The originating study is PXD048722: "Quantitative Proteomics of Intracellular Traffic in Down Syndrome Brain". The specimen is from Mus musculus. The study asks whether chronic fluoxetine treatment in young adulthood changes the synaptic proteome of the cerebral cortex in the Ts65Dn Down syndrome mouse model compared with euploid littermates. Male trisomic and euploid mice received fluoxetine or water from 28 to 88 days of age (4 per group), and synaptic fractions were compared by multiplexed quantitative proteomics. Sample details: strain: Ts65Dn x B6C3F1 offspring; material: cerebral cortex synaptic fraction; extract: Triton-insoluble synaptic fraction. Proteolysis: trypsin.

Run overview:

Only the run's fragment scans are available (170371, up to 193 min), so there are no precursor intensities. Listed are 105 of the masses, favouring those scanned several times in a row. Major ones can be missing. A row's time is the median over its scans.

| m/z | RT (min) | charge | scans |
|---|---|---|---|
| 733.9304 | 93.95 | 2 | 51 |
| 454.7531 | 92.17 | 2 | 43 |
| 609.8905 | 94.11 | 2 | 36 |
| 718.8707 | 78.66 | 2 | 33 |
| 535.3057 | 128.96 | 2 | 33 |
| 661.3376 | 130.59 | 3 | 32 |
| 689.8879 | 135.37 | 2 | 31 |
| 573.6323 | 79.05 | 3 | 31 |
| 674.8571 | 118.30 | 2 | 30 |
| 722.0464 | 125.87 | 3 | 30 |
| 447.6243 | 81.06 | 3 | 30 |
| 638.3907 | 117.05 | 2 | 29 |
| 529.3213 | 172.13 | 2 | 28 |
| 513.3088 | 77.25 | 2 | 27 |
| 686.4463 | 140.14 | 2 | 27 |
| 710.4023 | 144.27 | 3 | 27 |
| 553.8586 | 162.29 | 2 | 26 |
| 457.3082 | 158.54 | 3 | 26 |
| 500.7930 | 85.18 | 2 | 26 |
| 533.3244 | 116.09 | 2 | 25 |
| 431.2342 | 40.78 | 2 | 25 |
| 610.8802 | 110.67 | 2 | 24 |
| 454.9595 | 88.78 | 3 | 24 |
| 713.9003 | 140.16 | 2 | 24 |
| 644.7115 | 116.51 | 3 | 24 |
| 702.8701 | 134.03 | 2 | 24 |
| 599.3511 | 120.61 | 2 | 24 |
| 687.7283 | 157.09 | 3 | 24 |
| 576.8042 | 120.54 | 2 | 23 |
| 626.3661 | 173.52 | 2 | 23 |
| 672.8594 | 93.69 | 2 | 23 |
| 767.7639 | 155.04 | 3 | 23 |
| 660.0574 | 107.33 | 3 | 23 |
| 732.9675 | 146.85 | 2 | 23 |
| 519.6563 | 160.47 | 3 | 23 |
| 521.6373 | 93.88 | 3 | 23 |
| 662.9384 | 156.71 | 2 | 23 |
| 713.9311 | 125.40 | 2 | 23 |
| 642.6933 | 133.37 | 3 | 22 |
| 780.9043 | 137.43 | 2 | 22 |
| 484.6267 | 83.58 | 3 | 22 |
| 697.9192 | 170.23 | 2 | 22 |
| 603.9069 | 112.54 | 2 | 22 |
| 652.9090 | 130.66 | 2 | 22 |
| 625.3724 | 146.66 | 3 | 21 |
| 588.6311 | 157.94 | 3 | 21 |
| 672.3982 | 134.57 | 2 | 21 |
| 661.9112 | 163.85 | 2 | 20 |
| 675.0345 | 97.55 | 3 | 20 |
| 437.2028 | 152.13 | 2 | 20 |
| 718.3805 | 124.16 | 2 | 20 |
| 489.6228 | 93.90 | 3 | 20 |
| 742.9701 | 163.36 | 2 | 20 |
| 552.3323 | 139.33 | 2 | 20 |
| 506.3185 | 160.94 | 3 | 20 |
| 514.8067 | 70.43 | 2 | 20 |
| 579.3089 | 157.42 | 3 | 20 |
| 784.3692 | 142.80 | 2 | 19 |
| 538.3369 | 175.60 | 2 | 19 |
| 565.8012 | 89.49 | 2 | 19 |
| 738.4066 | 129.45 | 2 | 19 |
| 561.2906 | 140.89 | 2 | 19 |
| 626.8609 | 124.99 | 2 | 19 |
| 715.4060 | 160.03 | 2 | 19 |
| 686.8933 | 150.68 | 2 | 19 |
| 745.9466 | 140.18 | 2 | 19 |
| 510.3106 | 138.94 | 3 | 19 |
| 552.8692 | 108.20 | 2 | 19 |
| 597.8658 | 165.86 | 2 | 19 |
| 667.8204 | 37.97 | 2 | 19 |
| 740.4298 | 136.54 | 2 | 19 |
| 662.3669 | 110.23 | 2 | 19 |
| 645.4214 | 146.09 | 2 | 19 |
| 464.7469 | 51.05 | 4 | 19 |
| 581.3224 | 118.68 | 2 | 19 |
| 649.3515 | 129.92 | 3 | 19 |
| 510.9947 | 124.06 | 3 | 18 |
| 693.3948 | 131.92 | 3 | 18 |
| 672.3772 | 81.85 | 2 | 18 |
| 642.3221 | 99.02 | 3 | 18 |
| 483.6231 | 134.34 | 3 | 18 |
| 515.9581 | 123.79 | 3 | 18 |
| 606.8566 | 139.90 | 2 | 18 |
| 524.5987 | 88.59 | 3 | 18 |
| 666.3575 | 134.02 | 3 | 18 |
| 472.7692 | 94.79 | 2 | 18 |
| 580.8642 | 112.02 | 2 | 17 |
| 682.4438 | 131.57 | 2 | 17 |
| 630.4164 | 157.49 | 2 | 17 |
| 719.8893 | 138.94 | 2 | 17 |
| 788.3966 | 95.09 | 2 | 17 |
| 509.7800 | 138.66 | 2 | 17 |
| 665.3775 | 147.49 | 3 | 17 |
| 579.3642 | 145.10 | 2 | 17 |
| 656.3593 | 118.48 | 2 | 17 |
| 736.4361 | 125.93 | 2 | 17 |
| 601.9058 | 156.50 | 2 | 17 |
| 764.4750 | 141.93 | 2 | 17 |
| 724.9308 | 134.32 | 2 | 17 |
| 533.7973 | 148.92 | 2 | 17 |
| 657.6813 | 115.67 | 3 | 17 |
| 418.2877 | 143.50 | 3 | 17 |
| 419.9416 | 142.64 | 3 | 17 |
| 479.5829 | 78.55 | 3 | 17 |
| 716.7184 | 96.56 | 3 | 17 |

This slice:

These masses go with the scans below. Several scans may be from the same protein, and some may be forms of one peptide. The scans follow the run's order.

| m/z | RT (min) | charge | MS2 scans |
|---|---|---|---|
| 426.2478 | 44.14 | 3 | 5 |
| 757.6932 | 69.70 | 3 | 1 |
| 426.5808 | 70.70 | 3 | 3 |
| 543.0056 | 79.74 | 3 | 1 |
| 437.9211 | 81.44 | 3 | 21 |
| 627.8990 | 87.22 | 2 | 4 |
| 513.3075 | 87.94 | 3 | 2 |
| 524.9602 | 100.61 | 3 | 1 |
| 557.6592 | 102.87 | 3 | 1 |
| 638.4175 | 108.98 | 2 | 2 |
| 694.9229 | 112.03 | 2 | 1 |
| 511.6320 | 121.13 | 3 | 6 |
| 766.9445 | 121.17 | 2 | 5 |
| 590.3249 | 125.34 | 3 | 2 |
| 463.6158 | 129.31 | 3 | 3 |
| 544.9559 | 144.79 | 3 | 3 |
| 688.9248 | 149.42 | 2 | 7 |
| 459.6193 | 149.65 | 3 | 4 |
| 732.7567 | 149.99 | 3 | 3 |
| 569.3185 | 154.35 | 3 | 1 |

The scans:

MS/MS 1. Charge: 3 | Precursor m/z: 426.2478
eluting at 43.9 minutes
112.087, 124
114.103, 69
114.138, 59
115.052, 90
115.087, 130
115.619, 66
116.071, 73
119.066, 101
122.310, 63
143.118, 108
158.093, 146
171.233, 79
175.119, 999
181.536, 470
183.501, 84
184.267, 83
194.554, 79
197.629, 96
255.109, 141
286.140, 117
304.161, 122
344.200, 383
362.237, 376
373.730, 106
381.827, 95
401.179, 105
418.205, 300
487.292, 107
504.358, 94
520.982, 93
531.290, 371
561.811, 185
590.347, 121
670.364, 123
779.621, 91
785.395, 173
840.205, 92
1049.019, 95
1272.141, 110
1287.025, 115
Top hit: [TMTpro]-GLDRINER (0.99)
Protein: Protein phosphatase 3 catalytic subunit alpha (Ppp3ca, P63328) (or a close relative)
Explained peaks: 112.087 -> imm(R-NH3), 158.093 -> y1-NH3, 175.119 -> y1, 304.161 -> y2, 344.200 -> y5²⁺, 362.237 -> b1, 373.730 -> b4²⁺, 401.179 -> y3-NH3, 418.205 -> y3, 487.292 -> b6²⁺, 531.290 -> y4, 590.347 -> b3, 670.364 -> y5-NH3, 785.395 -> y6-NH3

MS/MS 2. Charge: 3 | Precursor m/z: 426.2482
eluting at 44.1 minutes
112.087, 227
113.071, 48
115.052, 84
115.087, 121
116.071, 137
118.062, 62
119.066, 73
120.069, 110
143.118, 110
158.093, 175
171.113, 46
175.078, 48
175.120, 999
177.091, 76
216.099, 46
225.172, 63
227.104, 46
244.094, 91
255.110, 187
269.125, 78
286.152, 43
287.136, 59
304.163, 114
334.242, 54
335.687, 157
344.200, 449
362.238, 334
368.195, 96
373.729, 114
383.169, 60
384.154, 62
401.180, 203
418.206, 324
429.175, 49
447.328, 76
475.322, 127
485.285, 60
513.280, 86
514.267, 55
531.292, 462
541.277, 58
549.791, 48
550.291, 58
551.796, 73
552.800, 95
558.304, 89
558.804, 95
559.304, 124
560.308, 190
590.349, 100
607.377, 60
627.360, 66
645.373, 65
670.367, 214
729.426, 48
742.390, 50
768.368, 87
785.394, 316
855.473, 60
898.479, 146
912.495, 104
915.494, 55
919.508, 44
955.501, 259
Same precursor as scan 1 and at about the same time. The peaks in common include scan 1's b1, b3, b4²⁺, y1, y2, y3, y4 and y5²⁺.
Top hit: [TMTpro]-GLDRINER (0.99)
Protein: Protein phosphatase 3 catalytic subunit alpha (Ppp3ca, P63328) (or a close relative)
Explained peaks: 112.087 -> imm(R-NH3), 158.093 -> y1-NH3, 175.120 -> y1, 216.099 -> internal-NE-CO, 244.094 -> internal-NE, 286.152 -> y2-H2O, 287.136 -> y2-NH3, 304.163 -> y2, 334.242 -> a1, 335.687 -> y5-NH3²⁺, 344.200 -> y5²⁺, 362.238 -> b1, 373.729 -> b4²⁺, 401.180 -> y3-NH3, 418.206 -> y3, 447.328 -> a2, 475.322 -> b2, 513.280 -> y4-H2O, 514.267 -> y4-NH3, 531.292 -> y4, 590.349 -> b3, 670.367 -> y5-NH3, 729.426 -> b4-NH3, 785.394 -> y6-NH3, 898.479 -> y7-NH3

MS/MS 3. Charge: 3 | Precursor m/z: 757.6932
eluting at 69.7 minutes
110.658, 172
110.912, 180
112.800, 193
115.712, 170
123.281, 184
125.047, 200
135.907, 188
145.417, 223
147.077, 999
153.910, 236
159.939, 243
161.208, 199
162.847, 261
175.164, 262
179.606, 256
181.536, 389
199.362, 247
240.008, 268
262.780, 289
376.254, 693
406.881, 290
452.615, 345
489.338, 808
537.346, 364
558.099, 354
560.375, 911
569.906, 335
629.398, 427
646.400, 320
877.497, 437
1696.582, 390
Top hit: [TMTpro]-ALASETNGTDSNGSNSSNIQ (0.90)
Protein: Protein phosphatase 3 catalytic subunit alpha (Ppp3ca, P63328)
Explained peaks: 147.077 -> y1, 376.254 -> b1, 489.338 -> b2, 560.375 -> b3, 629.398 -> b4-H2O, 877.497 -> b6

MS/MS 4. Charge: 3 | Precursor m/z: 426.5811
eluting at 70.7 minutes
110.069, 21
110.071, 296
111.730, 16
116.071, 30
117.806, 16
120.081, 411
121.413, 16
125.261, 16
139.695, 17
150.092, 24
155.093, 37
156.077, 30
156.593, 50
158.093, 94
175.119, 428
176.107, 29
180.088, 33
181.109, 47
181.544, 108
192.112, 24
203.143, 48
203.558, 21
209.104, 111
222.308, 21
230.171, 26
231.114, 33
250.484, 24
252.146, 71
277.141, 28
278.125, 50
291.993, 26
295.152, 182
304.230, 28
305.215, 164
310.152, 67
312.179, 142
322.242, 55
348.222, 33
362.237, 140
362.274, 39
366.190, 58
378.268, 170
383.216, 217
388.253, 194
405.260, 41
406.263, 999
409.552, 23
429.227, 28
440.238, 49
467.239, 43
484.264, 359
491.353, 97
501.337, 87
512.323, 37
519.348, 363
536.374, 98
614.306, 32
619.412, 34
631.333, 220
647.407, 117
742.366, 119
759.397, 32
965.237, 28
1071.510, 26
Top hit: [TMTpro]-TLQFTAHR (0.99)
Protein: ADP-ribosylation factor GTPase-activating protein 1 (Arfgap1, Q9EPJ9)
Explained peaks: 110.071 -> imm(H), 120.081 -> imm(F), 156.593 -> y2²⁺, 158.093 -> y1-NH3, 175.119 -> y1, 181.109 -> internal-AH-CO, 192.112 -> y3²⁺, 209.104 -> internal-AH, 295.152 -> y2-NH3, 305.215 -> intact tag, 310.152 -> internal-TAH, 312.179 -> y2, 366.190 -> y3-NH3, 378.268 -> a1, 383.216 -> y3, 406.263 -> b1, 467.239 -> y4-NH3, 484.264 -> y4, 491.353 -> a2, 501.337 -> b2-H2O, 519.348 -> b2, 614.306 -> y5-NH3, 619.412 -> a3, 631.333 -> y5, 647.407 -> b3, 742.366 -> y6-NH3, 759.397 -> y6

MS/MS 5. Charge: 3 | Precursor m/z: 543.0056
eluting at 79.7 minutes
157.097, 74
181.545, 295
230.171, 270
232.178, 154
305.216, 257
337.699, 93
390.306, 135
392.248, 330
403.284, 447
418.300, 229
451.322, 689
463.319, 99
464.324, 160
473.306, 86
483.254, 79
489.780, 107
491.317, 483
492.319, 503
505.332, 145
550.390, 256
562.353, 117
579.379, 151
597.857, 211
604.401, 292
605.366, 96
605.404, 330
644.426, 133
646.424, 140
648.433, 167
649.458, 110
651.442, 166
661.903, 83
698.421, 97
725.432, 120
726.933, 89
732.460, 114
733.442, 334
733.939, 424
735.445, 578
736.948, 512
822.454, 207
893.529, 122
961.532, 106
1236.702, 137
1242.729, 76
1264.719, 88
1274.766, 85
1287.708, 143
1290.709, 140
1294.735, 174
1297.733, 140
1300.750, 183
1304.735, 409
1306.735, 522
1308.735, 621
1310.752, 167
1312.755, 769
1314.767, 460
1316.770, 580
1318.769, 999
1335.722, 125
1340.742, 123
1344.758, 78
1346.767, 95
Top hit: [TMTpro]-LSTTDRVVK[TMTpro] (0.99)
Protein: Protein phosphatase 3 catalytic subunit alpha (Ppp3ca, P63328)
Explained peaks: 305.216 -> intact tag, 390.306 -> a1, 403.284 -> y4²⁺, 418.300 -> b1, 451.322 -> y1, 489.780 -> b6²⁺, 505.332 -> b2, 550.390 -> y2, 605.366 -> y8²⁺, 649.458 -> y3, 822.454 -> b5, 961.532 -> b6-NH3

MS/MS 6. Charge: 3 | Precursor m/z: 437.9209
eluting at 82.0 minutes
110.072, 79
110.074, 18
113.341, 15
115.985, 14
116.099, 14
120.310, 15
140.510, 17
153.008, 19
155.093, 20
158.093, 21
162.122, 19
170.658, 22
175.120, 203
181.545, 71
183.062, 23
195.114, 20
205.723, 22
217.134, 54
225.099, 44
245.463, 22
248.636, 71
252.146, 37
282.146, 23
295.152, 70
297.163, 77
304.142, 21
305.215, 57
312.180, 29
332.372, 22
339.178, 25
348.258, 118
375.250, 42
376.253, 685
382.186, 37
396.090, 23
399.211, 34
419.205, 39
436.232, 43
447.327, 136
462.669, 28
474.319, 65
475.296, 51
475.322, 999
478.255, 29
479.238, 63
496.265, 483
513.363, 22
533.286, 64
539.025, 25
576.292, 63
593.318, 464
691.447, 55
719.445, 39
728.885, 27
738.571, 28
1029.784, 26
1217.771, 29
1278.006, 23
Top hit: [TMTpro]-AVPFPPSHR (0.99)
Protein: Protein phosphatase 3 catalytic subunit alpha (Ppp3ca, P63328)
Explained peaks: 110.072 -> imm(H), 158.093 -> y1-NH3, 175.120 -> y1, 195.114 -> internal-PP, 225.099 -> internal-SH, 248.636 -> y4²⁺, 282.146 -> internal-PPS, 295.152 -> y2-NH3, 297.163 -> y5²⁺, 305.215 -> intact tag, 312.180 -> y2, 348.258 -> a1, 376.253 -> b1, 382.186 -> y3-NH3, 399.211 -> y3, 419.205 -> internal-PPSH, 447.327 -> a2, 475.322 -> b2, 478.255 -> y4-H2O, 479.238 -> y4-NH3, 496.265 -> y4, 576.292 -> y5-NH3, 593.318 -> y5, 691.447 -> a4, 719.445 -> b4

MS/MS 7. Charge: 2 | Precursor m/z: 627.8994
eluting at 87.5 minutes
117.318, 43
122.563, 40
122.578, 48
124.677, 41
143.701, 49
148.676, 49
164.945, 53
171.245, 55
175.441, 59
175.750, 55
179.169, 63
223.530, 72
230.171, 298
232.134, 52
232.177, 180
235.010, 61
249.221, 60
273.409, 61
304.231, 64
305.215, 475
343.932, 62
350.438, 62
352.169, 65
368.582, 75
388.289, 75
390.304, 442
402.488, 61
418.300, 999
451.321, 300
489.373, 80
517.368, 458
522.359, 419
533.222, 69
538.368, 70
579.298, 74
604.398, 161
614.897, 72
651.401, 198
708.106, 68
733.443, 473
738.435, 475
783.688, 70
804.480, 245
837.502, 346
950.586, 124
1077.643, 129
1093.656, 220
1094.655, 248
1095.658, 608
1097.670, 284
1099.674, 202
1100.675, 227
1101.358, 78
Top hit: none found

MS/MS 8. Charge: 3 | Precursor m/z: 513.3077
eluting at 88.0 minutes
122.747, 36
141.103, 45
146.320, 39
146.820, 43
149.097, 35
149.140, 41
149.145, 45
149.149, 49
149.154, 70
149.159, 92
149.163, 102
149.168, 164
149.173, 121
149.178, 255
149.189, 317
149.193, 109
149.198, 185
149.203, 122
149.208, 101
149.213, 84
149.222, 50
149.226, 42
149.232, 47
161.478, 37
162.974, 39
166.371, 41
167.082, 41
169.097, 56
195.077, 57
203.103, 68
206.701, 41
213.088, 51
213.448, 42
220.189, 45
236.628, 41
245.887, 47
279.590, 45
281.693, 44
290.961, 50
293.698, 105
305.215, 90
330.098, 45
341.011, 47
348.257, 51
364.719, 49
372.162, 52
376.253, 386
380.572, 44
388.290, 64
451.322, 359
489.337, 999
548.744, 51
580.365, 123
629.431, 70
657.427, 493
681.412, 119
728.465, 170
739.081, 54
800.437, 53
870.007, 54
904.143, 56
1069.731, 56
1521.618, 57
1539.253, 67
Top hit: [TMTpro]-ALPAAETEK[TMTpro] (0.99)
Protein: NudC domain-containing protein 3 (Nudcd3, Q8R1N4)
Explained peaks: 141.103 -> internal-PA-CO, 169.097 -> internal-PA, 305.215 -> intact tag, 348.257 -> a1, 376.253 -> b1, 451.322 -> y1, 489.337 -> b2, 580.365 -> y2, 629.431 -> a4, 657.427 -> b4, 681.412 -> y3, 728.465 -> b5

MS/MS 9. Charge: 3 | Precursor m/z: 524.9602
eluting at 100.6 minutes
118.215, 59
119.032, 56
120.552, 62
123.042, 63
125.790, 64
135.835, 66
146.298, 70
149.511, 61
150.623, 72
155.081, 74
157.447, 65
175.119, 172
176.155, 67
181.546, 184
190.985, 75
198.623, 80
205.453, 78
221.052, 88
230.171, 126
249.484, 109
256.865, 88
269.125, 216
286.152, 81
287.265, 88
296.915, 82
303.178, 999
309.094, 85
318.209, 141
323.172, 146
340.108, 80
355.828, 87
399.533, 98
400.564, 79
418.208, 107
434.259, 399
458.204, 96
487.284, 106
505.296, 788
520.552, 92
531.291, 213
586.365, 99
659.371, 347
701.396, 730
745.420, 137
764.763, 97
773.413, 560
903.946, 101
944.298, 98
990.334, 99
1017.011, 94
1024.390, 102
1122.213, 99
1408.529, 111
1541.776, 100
Top hit: [TMTpro]-EAPGNVGLLDQR (0.99)
Protein: Acetylcholinesterase (Ache, P21836)
Explained peaks: 155.081 -> internal-PG, 175.119 -> y1, 269.125 -> internal-PGN, 286.152 -> y2-NH3, 303.178 -> y2, 418.208 -> y3, 434.259 -> b1, 487.284 -> b2-H2O, 505.296 -> b2, 531.291 -> y4, 659.371 -> b4, 701.396 -> y6, 745.420 -> a5, 773.413 -> b5

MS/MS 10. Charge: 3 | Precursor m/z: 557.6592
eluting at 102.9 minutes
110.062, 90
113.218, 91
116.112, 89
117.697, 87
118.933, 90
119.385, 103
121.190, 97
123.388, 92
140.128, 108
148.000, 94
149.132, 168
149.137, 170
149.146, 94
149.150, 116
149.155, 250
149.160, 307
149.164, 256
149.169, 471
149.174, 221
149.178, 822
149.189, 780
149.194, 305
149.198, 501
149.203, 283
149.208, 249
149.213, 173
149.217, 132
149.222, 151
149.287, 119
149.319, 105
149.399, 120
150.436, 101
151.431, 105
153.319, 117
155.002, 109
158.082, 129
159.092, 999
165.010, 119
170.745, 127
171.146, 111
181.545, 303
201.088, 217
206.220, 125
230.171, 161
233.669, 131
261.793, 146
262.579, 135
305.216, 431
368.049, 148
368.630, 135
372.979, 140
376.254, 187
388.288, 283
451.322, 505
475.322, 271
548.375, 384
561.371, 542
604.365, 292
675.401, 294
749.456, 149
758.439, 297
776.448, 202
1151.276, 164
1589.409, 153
Top hit: [TMTpro]-AVEATLM[Oxidation]SPK[TMTpro] (0.99)
Protein: Teneurin-3 (Tenm3, Q9WTS6)
Explained peaks: 305.216 -> intact tag, 376.254 -> b1, 451.322 -> y1, 475.322 -> b2, 548.375 -> y2, 604.365 -> b3, 675.401 -> b4, 758.439 -> b5-H2O, 776.448 -> b5

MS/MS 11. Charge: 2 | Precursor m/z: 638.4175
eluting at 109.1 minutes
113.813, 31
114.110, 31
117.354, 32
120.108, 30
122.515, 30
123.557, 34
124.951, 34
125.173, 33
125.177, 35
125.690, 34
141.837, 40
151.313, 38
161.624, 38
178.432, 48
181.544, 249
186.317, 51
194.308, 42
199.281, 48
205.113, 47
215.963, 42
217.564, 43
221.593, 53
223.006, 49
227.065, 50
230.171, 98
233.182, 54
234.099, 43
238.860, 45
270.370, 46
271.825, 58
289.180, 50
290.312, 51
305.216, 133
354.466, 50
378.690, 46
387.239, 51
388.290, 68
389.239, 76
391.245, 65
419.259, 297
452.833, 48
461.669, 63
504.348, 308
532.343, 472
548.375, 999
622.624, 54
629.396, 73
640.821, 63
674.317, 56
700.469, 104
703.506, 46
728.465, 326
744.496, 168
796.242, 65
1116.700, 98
Top hit: [TMTpro]-GGLPVPK[TMTpro] (0.80)
Protein: Membrane-associated guanylate kinase, WW and PDZ domain-containing protein 1 (Magi1, Q6RHR9), if the peptide is right
Explained peaks: 305.216 -> intact tag, 419.259 -> b2, 504.348 -> a3, 532.343 -> b3, 548.375 -> y2, 629.396 -> b4, 700.469 -> a5, 728.465 -> b5, 744.496 -> y4

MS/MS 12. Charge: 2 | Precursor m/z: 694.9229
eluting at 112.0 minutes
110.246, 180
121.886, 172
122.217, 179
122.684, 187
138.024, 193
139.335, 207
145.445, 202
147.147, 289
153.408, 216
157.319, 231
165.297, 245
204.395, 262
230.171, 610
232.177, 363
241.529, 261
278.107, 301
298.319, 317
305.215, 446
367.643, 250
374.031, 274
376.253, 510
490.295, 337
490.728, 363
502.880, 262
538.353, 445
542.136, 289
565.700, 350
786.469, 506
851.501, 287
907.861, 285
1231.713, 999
Top hit: [TMTpro]-ANLTFSK[TMTpro] (0.95)
Protein: UAP56-interacting factor (Fyttd1, Q91Z49)
Explained peaks: 305.215 -> intact tag, 376.253 -> b1, 490.295 -> b2, 538.353 -> y2, 786.469 -> y4, 851.501 -> b5

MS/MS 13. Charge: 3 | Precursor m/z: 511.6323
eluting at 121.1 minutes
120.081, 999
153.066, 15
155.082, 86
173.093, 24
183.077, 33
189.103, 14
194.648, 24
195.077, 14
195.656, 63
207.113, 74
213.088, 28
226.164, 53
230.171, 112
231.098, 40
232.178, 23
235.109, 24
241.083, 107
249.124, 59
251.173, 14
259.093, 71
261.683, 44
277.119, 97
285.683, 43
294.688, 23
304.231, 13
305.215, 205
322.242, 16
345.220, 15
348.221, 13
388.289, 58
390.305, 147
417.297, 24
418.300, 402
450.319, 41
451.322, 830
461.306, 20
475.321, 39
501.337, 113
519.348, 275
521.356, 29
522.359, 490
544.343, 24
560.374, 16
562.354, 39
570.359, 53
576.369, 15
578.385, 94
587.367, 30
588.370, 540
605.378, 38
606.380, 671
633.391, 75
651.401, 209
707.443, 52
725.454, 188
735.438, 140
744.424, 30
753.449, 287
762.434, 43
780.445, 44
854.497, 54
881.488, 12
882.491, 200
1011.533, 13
Top hit: [TMTpro]-ITSFEEAK[TMTpro] (0.99)
Protein: Protein phosphatase 3 catalytic subunit alpha (Ppp3ca, P63328)
Explained peaks: 120.081 -> imm(F), 207.113 -> internal-SF-CO, 226.164 -> y1²⁺, 231.098 -> internal-EE-CO, 235.109 -> internal-SF, 241.083 -> internal-EE-H2O, 249.124 -> internal-FE-CO, 259.093 -> internal-EE, 261.683 -> y2²⁺, 277.119 -> internal-FE, 305.215 -> intact tag, 390.305 -> a1, 418.300 -> b1, 451.322 -> y1, 501.337 -> b2-H2O, 519.348 -> b2, 522.359 -> y2, 578.385 -> a3, 588.370 -> b3-H2O, 606.380 -> b3, 633.391 -> y3-H2O, 651.401 -> y3, 725.454 -> a4, 735.438 -> b4-H2O, 753.449 -> b4, 762.434 -> y4-H2O, 780.445 -> y4, 854.497 -> a5, 882.491 -> b5, 1011.533 -> b6

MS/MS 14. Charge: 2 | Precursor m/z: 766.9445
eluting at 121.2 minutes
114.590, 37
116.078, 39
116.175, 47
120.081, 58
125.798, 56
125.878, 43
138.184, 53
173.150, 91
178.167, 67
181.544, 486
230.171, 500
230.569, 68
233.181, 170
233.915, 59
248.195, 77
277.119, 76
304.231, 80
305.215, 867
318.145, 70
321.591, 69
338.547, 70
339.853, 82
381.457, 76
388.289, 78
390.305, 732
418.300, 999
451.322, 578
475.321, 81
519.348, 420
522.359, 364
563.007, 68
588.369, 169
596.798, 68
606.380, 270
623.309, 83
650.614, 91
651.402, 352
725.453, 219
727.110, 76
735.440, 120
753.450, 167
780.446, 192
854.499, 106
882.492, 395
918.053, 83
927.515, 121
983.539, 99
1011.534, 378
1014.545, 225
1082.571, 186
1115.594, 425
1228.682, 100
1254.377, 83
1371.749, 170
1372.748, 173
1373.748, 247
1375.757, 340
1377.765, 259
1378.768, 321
Same neutral mass as scan 13, in a different charge state and at about the same time. Shared peaks include scan 13's b3, b4, b5, b6, y1, y2, y3 and y4.
Top hit: [TMTpro]-ITSFEEAK[TMTpro] (0.99)
Protein: Protein phosphatase 3 catalytic subunit alpha (Ppp3ca, P63328)
Explained peaks: 120.081 -> imm(F), 277.119 -> internal-FE, 305.215 -> intact tag, 390.305 -> a1, 418.300 -> b1, 451.322 -> y1, 519.348 -> b2, 522.359 -> y2, 588.369 -> b3-H2O, 606.380 -> b3, 651.402 -> y3, 725.453 -> a4, 735.440 -> b4-H2O, 753.450 -> b4, 780.446 -> y4, 854.499 -> a5, 882.492 -> b5, 927.515 -> y5, 983.539 -> a6, 1011.534 -> b6, 1014.545 -> y6, 1082.571 -> b7, 1115.594 -> y7

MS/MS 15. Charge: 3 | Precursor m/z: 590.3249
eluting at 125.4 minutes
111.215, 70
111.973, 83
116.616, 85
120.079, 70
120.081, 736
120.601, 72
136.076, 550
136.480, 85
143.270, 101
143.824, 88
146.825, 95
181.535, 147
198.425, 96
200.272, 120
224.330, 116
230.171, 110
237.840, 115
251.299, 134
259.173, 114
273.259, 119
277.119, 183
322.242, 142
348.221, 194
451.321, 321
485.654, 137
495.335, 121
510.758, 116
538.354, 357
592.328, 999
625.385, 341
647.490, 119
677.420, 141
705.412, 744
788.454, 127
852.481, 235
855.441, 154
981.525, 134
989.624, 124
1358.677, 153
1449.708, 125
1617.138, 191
Top hit: [TMTpro]-GTEIFEYSSK[TMTpro] (0.99)
Protein: Teneurin-3 (Tenm3, Q9WTS6)
Explained peaks: 120.081 -> imm(F), 136.076 -> imm(Y), 277.119 -> internal-FE, 451.321 -> y1, 538.354 -> y2, 592.328 -> b3, 625.385 -> y3, 677.420 -> a4, 705.412 -> b4, 788.454 -> y4, 852.481 -> b5, 981.525 -> b6

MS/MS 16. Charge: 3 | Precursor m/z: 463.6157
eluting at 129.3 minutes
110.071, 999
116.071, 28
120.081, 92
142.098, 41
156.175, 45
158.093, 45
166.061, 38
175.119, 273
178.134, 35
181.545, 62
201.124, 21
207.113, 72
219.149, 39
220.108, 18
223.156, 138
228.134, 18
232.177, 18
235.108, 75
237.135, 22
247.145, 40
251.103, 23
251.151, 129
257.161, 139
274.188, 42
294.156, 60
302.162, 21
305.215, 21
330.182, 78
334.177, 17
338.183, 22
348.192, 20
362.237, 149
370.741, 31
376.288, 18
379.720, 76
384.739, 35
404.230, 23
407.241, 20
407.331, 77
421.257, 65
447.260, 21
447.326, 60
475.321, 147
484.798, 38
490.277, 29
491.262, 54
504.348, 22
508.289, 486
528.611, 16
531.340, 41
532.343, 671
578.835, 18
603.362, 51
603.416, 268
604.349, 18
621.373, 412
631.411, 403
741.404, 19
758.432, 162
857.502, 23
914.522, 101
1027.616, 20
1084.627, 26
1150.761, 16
Top hit: [TMTpro]-GLGVHLSFVR (0.99)
Protein: ADP-ribosylation factor GTPase-activating protein 1 (Arfgap1, Q9EPJ9)
Explained peaks: 110.071 -> imm(H), 120.081 -> imm(F), 158.093 -> y1-NH3, 175.119 -> y1, 201.124 -> internal-LS, 207.113 -> internal-SF-CO, 219.149 -> internal-FV-CO, 223.156 -> internal-HL-CO, 235.108 -> internal-SF, 237.135 -> internal-VH, 247.145 -> internal-FV, 251.151 -> internal-HL, 257.161 -> y2-NH3, 274.188 -> y2, 294.156 -> internal-GVH, 305.215 -> intact tag, 330.182 -> internal-LSF-H2O, 334.177 -> internal-SFV, 338.183 -> internal-HLS, 348.192 -> internal-LSF, 362.237 -> b1, 379.720 -> y6²⁺, 384.739 -> b5²⁺, 404.230 -> y3-NH3, 407.241 -> internal-LGVH, 421.257 -> y3, 447.260 -> internal-LSFV, 447.326 -> a2, 475.321 -> b2, 484.798 -> b7²⁺, 490.277 -> y4-H2O, 491.262 -> y4-NH3, 504.348 -> a3, 508.289 -> y4, 532.343 -> b3, 603.362 -> y5-H2O, 603.416 -> a4, 604.349 -> y5-NH3, 621.373 -> y5, 631.411 -> b4, 741.404 -> y6-NH3, 758.432 -> y6, 857.502 -> y7, 914.522 -> y8, 1027.616 -> y9

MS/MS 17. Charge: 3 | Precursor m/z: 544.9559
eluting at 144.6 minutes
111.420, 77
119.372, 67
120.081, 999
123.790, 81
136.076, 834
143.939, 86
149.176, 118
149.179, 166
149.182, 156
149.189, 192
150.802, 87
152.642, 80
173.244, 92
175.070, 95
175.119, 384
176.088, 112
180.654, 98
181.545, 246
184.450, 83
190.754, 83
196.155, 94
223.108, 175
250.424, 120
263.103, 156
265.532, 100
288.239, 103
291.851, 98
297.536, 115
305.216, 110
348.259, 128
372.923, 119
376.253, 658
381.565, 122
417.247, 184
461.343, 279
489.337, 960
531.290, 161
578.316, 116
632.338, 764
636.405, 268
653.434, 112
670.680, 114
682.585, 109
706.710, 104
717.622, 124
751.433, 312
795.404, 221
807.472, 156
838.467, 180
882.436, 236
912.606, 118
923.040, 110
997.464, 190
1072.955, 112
Top hit: [TMTpro]-ALFDSYTNLER (0.99)
Protein: Abl interactor 2 (Abi2, P62484)
Explained peaks: 120.081 -> imm(F), 136.076 -> imm(Y), 175.119 -> y1, 263.103 -> internal-FD, 305.216 -> intact tag, 348.259 -> a1, 376.253 -> b1, 417.247 -> y3, 461.343 -> a2, 489.337 -> b2, 531.290 -> y4, 632.338 -> y5, 636.405 -> b3, 751.433 -> b4, 795.404 -> y6, 838.467 -> b5, 882.436 -> y7, 997.464 -> y8

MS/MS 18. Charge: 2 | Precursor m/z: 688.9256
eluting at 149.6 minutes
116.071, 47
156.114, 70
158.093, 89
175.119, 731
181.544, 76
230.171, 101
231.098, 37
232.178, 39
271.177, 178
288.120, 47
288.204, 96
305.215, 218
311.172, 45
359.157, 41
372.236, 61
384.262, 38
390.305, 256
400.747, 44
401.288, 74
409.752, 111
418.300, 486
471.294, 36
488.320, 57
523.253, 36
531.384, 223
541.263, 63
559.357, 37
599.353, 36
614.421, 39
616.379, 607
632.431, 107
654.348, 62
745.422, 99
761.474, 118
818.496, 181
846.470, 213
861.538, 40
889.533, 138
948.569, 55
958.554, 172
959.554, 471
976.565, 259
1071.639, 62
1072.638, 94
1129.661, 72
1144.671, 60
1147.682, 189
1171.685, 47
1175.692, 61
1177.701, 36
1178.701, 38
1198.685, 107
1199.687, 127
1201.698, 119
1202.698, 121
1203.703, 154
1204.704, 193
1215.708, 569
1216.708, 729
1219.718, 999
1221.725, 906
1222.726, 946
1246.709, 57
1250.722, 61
Top hit: [TMTpro]-IITEGASILR (0.99)
Protein: Protein phosphatase 3 catalytic subunit alpha (Ppp3ca, P63328)
Explained peaks: 158.093 -> y1-NH3, 175.119 -> y1, 231.098 -> internal-TE, 271.177 -> y2-NH3, 288.120 -> internal-TEG, 288.204 -> y2, 305.215 -> intact tag, 359.157 -> internal-TEGA, 384.262 -> y3-NH3, 390.305 -> a1, 401.288 -> y3, 418.300 -> b1, 471.294 -> y4-NH3, 488.320 -> y4, 531.384 -> b2, 559.357 -> y5, 599.353 -> y6-NH3, 614.421 -> b3-H2O, 616.379 -> y6, 632.431 -> b3, 745.422 -> y7, 761.474 -> b4, 818.496 -> b5, 846.470 -> y8, 861.538 -> a6, 889.533 -> b6, 948.569 -> a7, 958.554 -> b7-H2O, 959.554 -> y9, 976.565 -> b7, 1071.639 -> b8-H2O

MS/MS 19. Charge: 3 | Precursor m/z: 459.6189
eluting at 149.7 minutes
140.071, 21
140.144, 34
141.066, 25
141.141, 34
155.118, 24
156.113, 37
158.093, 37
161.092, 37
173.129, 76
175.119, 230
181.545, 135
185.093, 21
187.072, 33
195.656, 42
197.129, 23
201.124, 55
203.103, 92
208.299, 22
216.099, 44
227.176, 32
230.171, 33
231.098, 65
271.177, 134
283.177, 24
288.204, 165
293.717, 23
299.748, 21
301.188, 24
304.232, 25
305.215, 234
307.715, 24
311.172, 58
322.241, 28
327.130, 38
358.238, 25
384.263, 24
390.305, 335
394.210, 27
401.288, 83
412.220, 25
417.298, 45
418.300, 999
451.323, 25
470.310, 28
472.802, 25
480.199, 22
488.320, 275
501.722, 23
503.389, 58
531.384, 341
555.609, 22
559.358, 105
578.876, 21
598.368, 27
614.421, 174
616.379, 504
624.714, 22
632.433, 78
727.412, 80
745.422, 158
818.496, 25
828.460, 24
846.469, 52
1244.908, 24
Same neutral mass as scan 18, at another charge and at about the same time. The peaks in common include scan 18's y1, y2, y3, y4, y5, y6, y7 and y8.
Top hit: [TMTpro]-IITEGASILR (0.99)
Protein: Protein phosphatase 3 catalytic subunit alpha (Ppp3ca, P63328)
Explained peaks: 158.093 -> y1-NH3, 173.129 -> internal-SI-CO, 175.119 -> y1, 187.072 -> internal-EG, 201.124 -> internal-SI, 203.103 -> internal-TE-CO, 216.099 -> internal-GAS, 227.176 -> internal-IL, 231.098 -> internal-TE, 271.177 -> y2-NH3, 288.204 -> y2, 305.215 -> intact tag, 384.263 -> y3-NH3, 390.305 -> a1, 401.288 -> y3, 418.300 -> b1, 470.310 -> y4-H2O, 488.320 -> y4, 503.389 -> a2, 531.384 -> b2, 559.358 -> y5, 598.368 -> y6-H2O, 614.421 -> b3-H2O, 616.379 -> y6, 632.433 -> b3, 727.412 -> y7-H2O, 745.422 -> y7, 818.496 -> b5, 828.460 -> y8-H2O, 846.469 -> y8

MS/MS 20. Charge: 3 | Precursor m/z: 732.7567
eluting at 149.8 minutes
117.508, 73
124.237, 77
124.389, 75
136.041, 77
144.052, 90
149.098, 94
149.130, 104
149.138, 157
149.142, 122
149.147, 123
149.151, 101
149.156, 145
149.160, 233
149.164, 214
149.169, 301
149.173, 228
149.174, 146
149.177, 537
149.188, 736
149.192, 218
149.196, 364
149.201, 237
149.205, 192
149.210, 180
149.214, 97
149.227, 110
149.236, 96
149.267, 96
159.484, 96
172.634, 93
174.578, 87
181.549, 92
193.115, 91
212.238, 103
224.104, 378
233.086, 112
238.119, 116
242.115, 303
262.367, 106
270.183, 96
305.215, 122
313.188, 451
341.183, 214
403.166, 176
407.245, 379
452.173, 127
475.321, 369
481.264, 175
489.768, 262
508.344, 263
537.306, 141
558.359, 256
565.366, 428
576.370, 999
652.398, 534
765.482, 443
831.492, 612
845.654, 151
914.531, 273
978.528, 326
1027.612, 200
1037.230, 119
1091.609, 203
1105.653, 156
Top hit: [TMTpro]-GLTPTGM[Oxidation]LPSGVLSGGK[TMTpro] (0.99)
Protein: Protein phosphatase 3 catalytic subunit alpha (Ppp3ca, P63328)
Explained peaks: 224.104 -> internal-PSG-H2O, 242.115 -> internal-PSG, 270.183 -> internal-GVL, 305.215 -> intact tag, 341.183 -> internal-PSGV, 403.166 -> internal-PTGM[Oxidation], 475.321 -> b2, 508.344 -> y2, 558.359 -> b3-H2O, 565.366 -> y3, 576.370 -> b3, 652.398 -> y4, 765.482 -> y5, 831.492 -> b6, 914.531 -> b7-CH4SO, 978.528 -> b7, 1027.612 -> b8-CH4SO, 1091.609 -> b8, 1105.653 -> y9

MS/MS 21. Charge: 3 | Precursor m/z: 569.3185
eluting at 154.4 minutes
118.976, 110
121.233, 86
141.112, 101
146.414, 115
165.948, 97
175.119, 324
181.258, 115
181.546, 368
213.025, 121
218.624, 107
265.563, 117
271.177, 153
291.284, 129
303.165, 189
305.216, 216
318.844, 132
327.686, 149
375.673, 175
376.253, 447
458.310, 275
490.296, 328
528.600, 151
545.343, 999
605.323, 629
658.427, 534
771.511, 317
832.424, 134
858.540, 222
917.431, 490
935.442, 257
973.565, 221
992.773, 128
Top hit: [TMTpro]-ANDQDSLISGILR (0.99)
Protein: TBC1 domain family member 15 (Tbc1d15, Q9CXF4)
Explained peaks: 175.119 -> y1, 271.177 -> y2-NH3, 305.216 -> intact tag, 376.253 -> b1, 458.310 -> y4, 490.296 -> b2, 545.343 -> y5, 605.323 -> b3, 658.427 -> y6, 771.511 -> y7, 858.540 -> y8, 917.431 -> b6-H2O, 935.442 -> b6, 973.565 -> y9

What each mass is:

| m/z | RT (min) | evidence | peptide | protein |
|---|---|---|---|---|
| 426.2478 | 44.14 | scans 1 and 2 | [TMTpro]-GLDRINER | Ppp3ca (or a close relative) |
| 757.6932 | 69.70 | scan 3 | [TMTpro]-ALASETNGTDSNGSNSSNIQ | Ppp3ca |
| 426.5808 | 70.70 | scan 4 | [TMTpro]-TLQFTAHR | Arfgap1 |
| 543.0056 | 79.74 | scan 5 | [TMTpro]-LSTTDRVVK[TMTpro] | Ppp3ca |
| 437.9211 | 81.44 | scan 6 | [TMTpro]-AVPFPPSHR | Ppp3ca |
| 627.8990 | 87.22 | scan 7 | not assigned | - |
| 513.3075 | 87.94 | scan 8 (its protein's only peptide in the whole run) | [TMTpro]-ALPAAETEK[TMTpro] | Nudcd3 (rests on one peptide) |
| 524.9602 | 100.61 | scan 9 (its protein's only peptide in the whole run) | [TMTpro]-EAPGNVGLLDQR | Ache (rests on one peptide) |
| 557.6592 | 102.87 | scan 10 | [TMTpro]-AVEATLM[Oxidation]SPK[TMTpro] | Tenm3 |
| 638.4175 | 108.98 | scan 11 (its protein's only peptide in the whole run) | [TMTpro]-GGLPVPK[TMTpro] (uncertain) | Magi1, if the peptide is right (rests on one peptide) |
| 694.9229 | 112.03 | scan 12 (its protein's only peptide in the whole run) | [TMTpro]-ANLTFSK[TMTpro] | Fyttd1 (rests on one peptide) |
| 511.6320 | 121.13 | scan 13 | [TMTpro]-ITSFEEAK[TMTpro] | Ppp3ca |
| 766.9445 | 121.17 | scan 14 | [TMTpro]-ITSFEEAK[TMTpro] | Ppp3ca |
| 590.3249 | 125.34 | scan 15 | [TMTpro]-GTEIFEYSSK[TMTpro] | Tenm3 |
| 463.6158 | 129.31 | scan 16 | [TMTpro]-GLGVHLSFVR | Arfgap1 |
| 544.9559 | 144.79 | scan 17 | [TMTpro]-ALFDSYTNLER | Abi2 |
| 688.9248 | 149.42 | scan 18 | [TMTpro]-IITEGASILR | Ppp3ca |
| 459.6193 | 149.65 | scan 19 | [TMTpro]-IITEGASILR | Ppp3ca |
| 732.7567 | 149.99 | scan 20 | [TMTpro]-GLTPTGM[Oxidation]LPSGVLSGGK[TMTpro] | Ppp3ca |
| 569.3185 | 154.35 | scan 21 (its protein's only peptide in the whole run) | [TMTpro]-ANDQDSLISGILR | Tbc1d15 (rests on one peptide) |

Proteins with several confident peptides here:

- Scans 1, 2, 3, 5, 6, 13, 14, 18, 19 and 20: 7 peptides of Protein phosphatase 3 catalytic subunit alpha (Ppp3ca, P63328). These scans cover residues 11-28, 64-73, 425-441, 467-482 and 502-521 of its 521 residues. 1 of the peptides could also come from a close relative.
- Scans 4 and 16: 2 peptides of ADP-ribosylation factor GTPase-activating protein 1 (Arfgap1, Q9EPJ9). These scans cover residues 51-60 and 141-148 of its 414 residues.
- Scans 10 and 15: 2 peptides of Teneurin-3 (Tenm3, Q9WTS6). These scans cover residues 1294-1303 and 2217-2226 of its 2715 residues.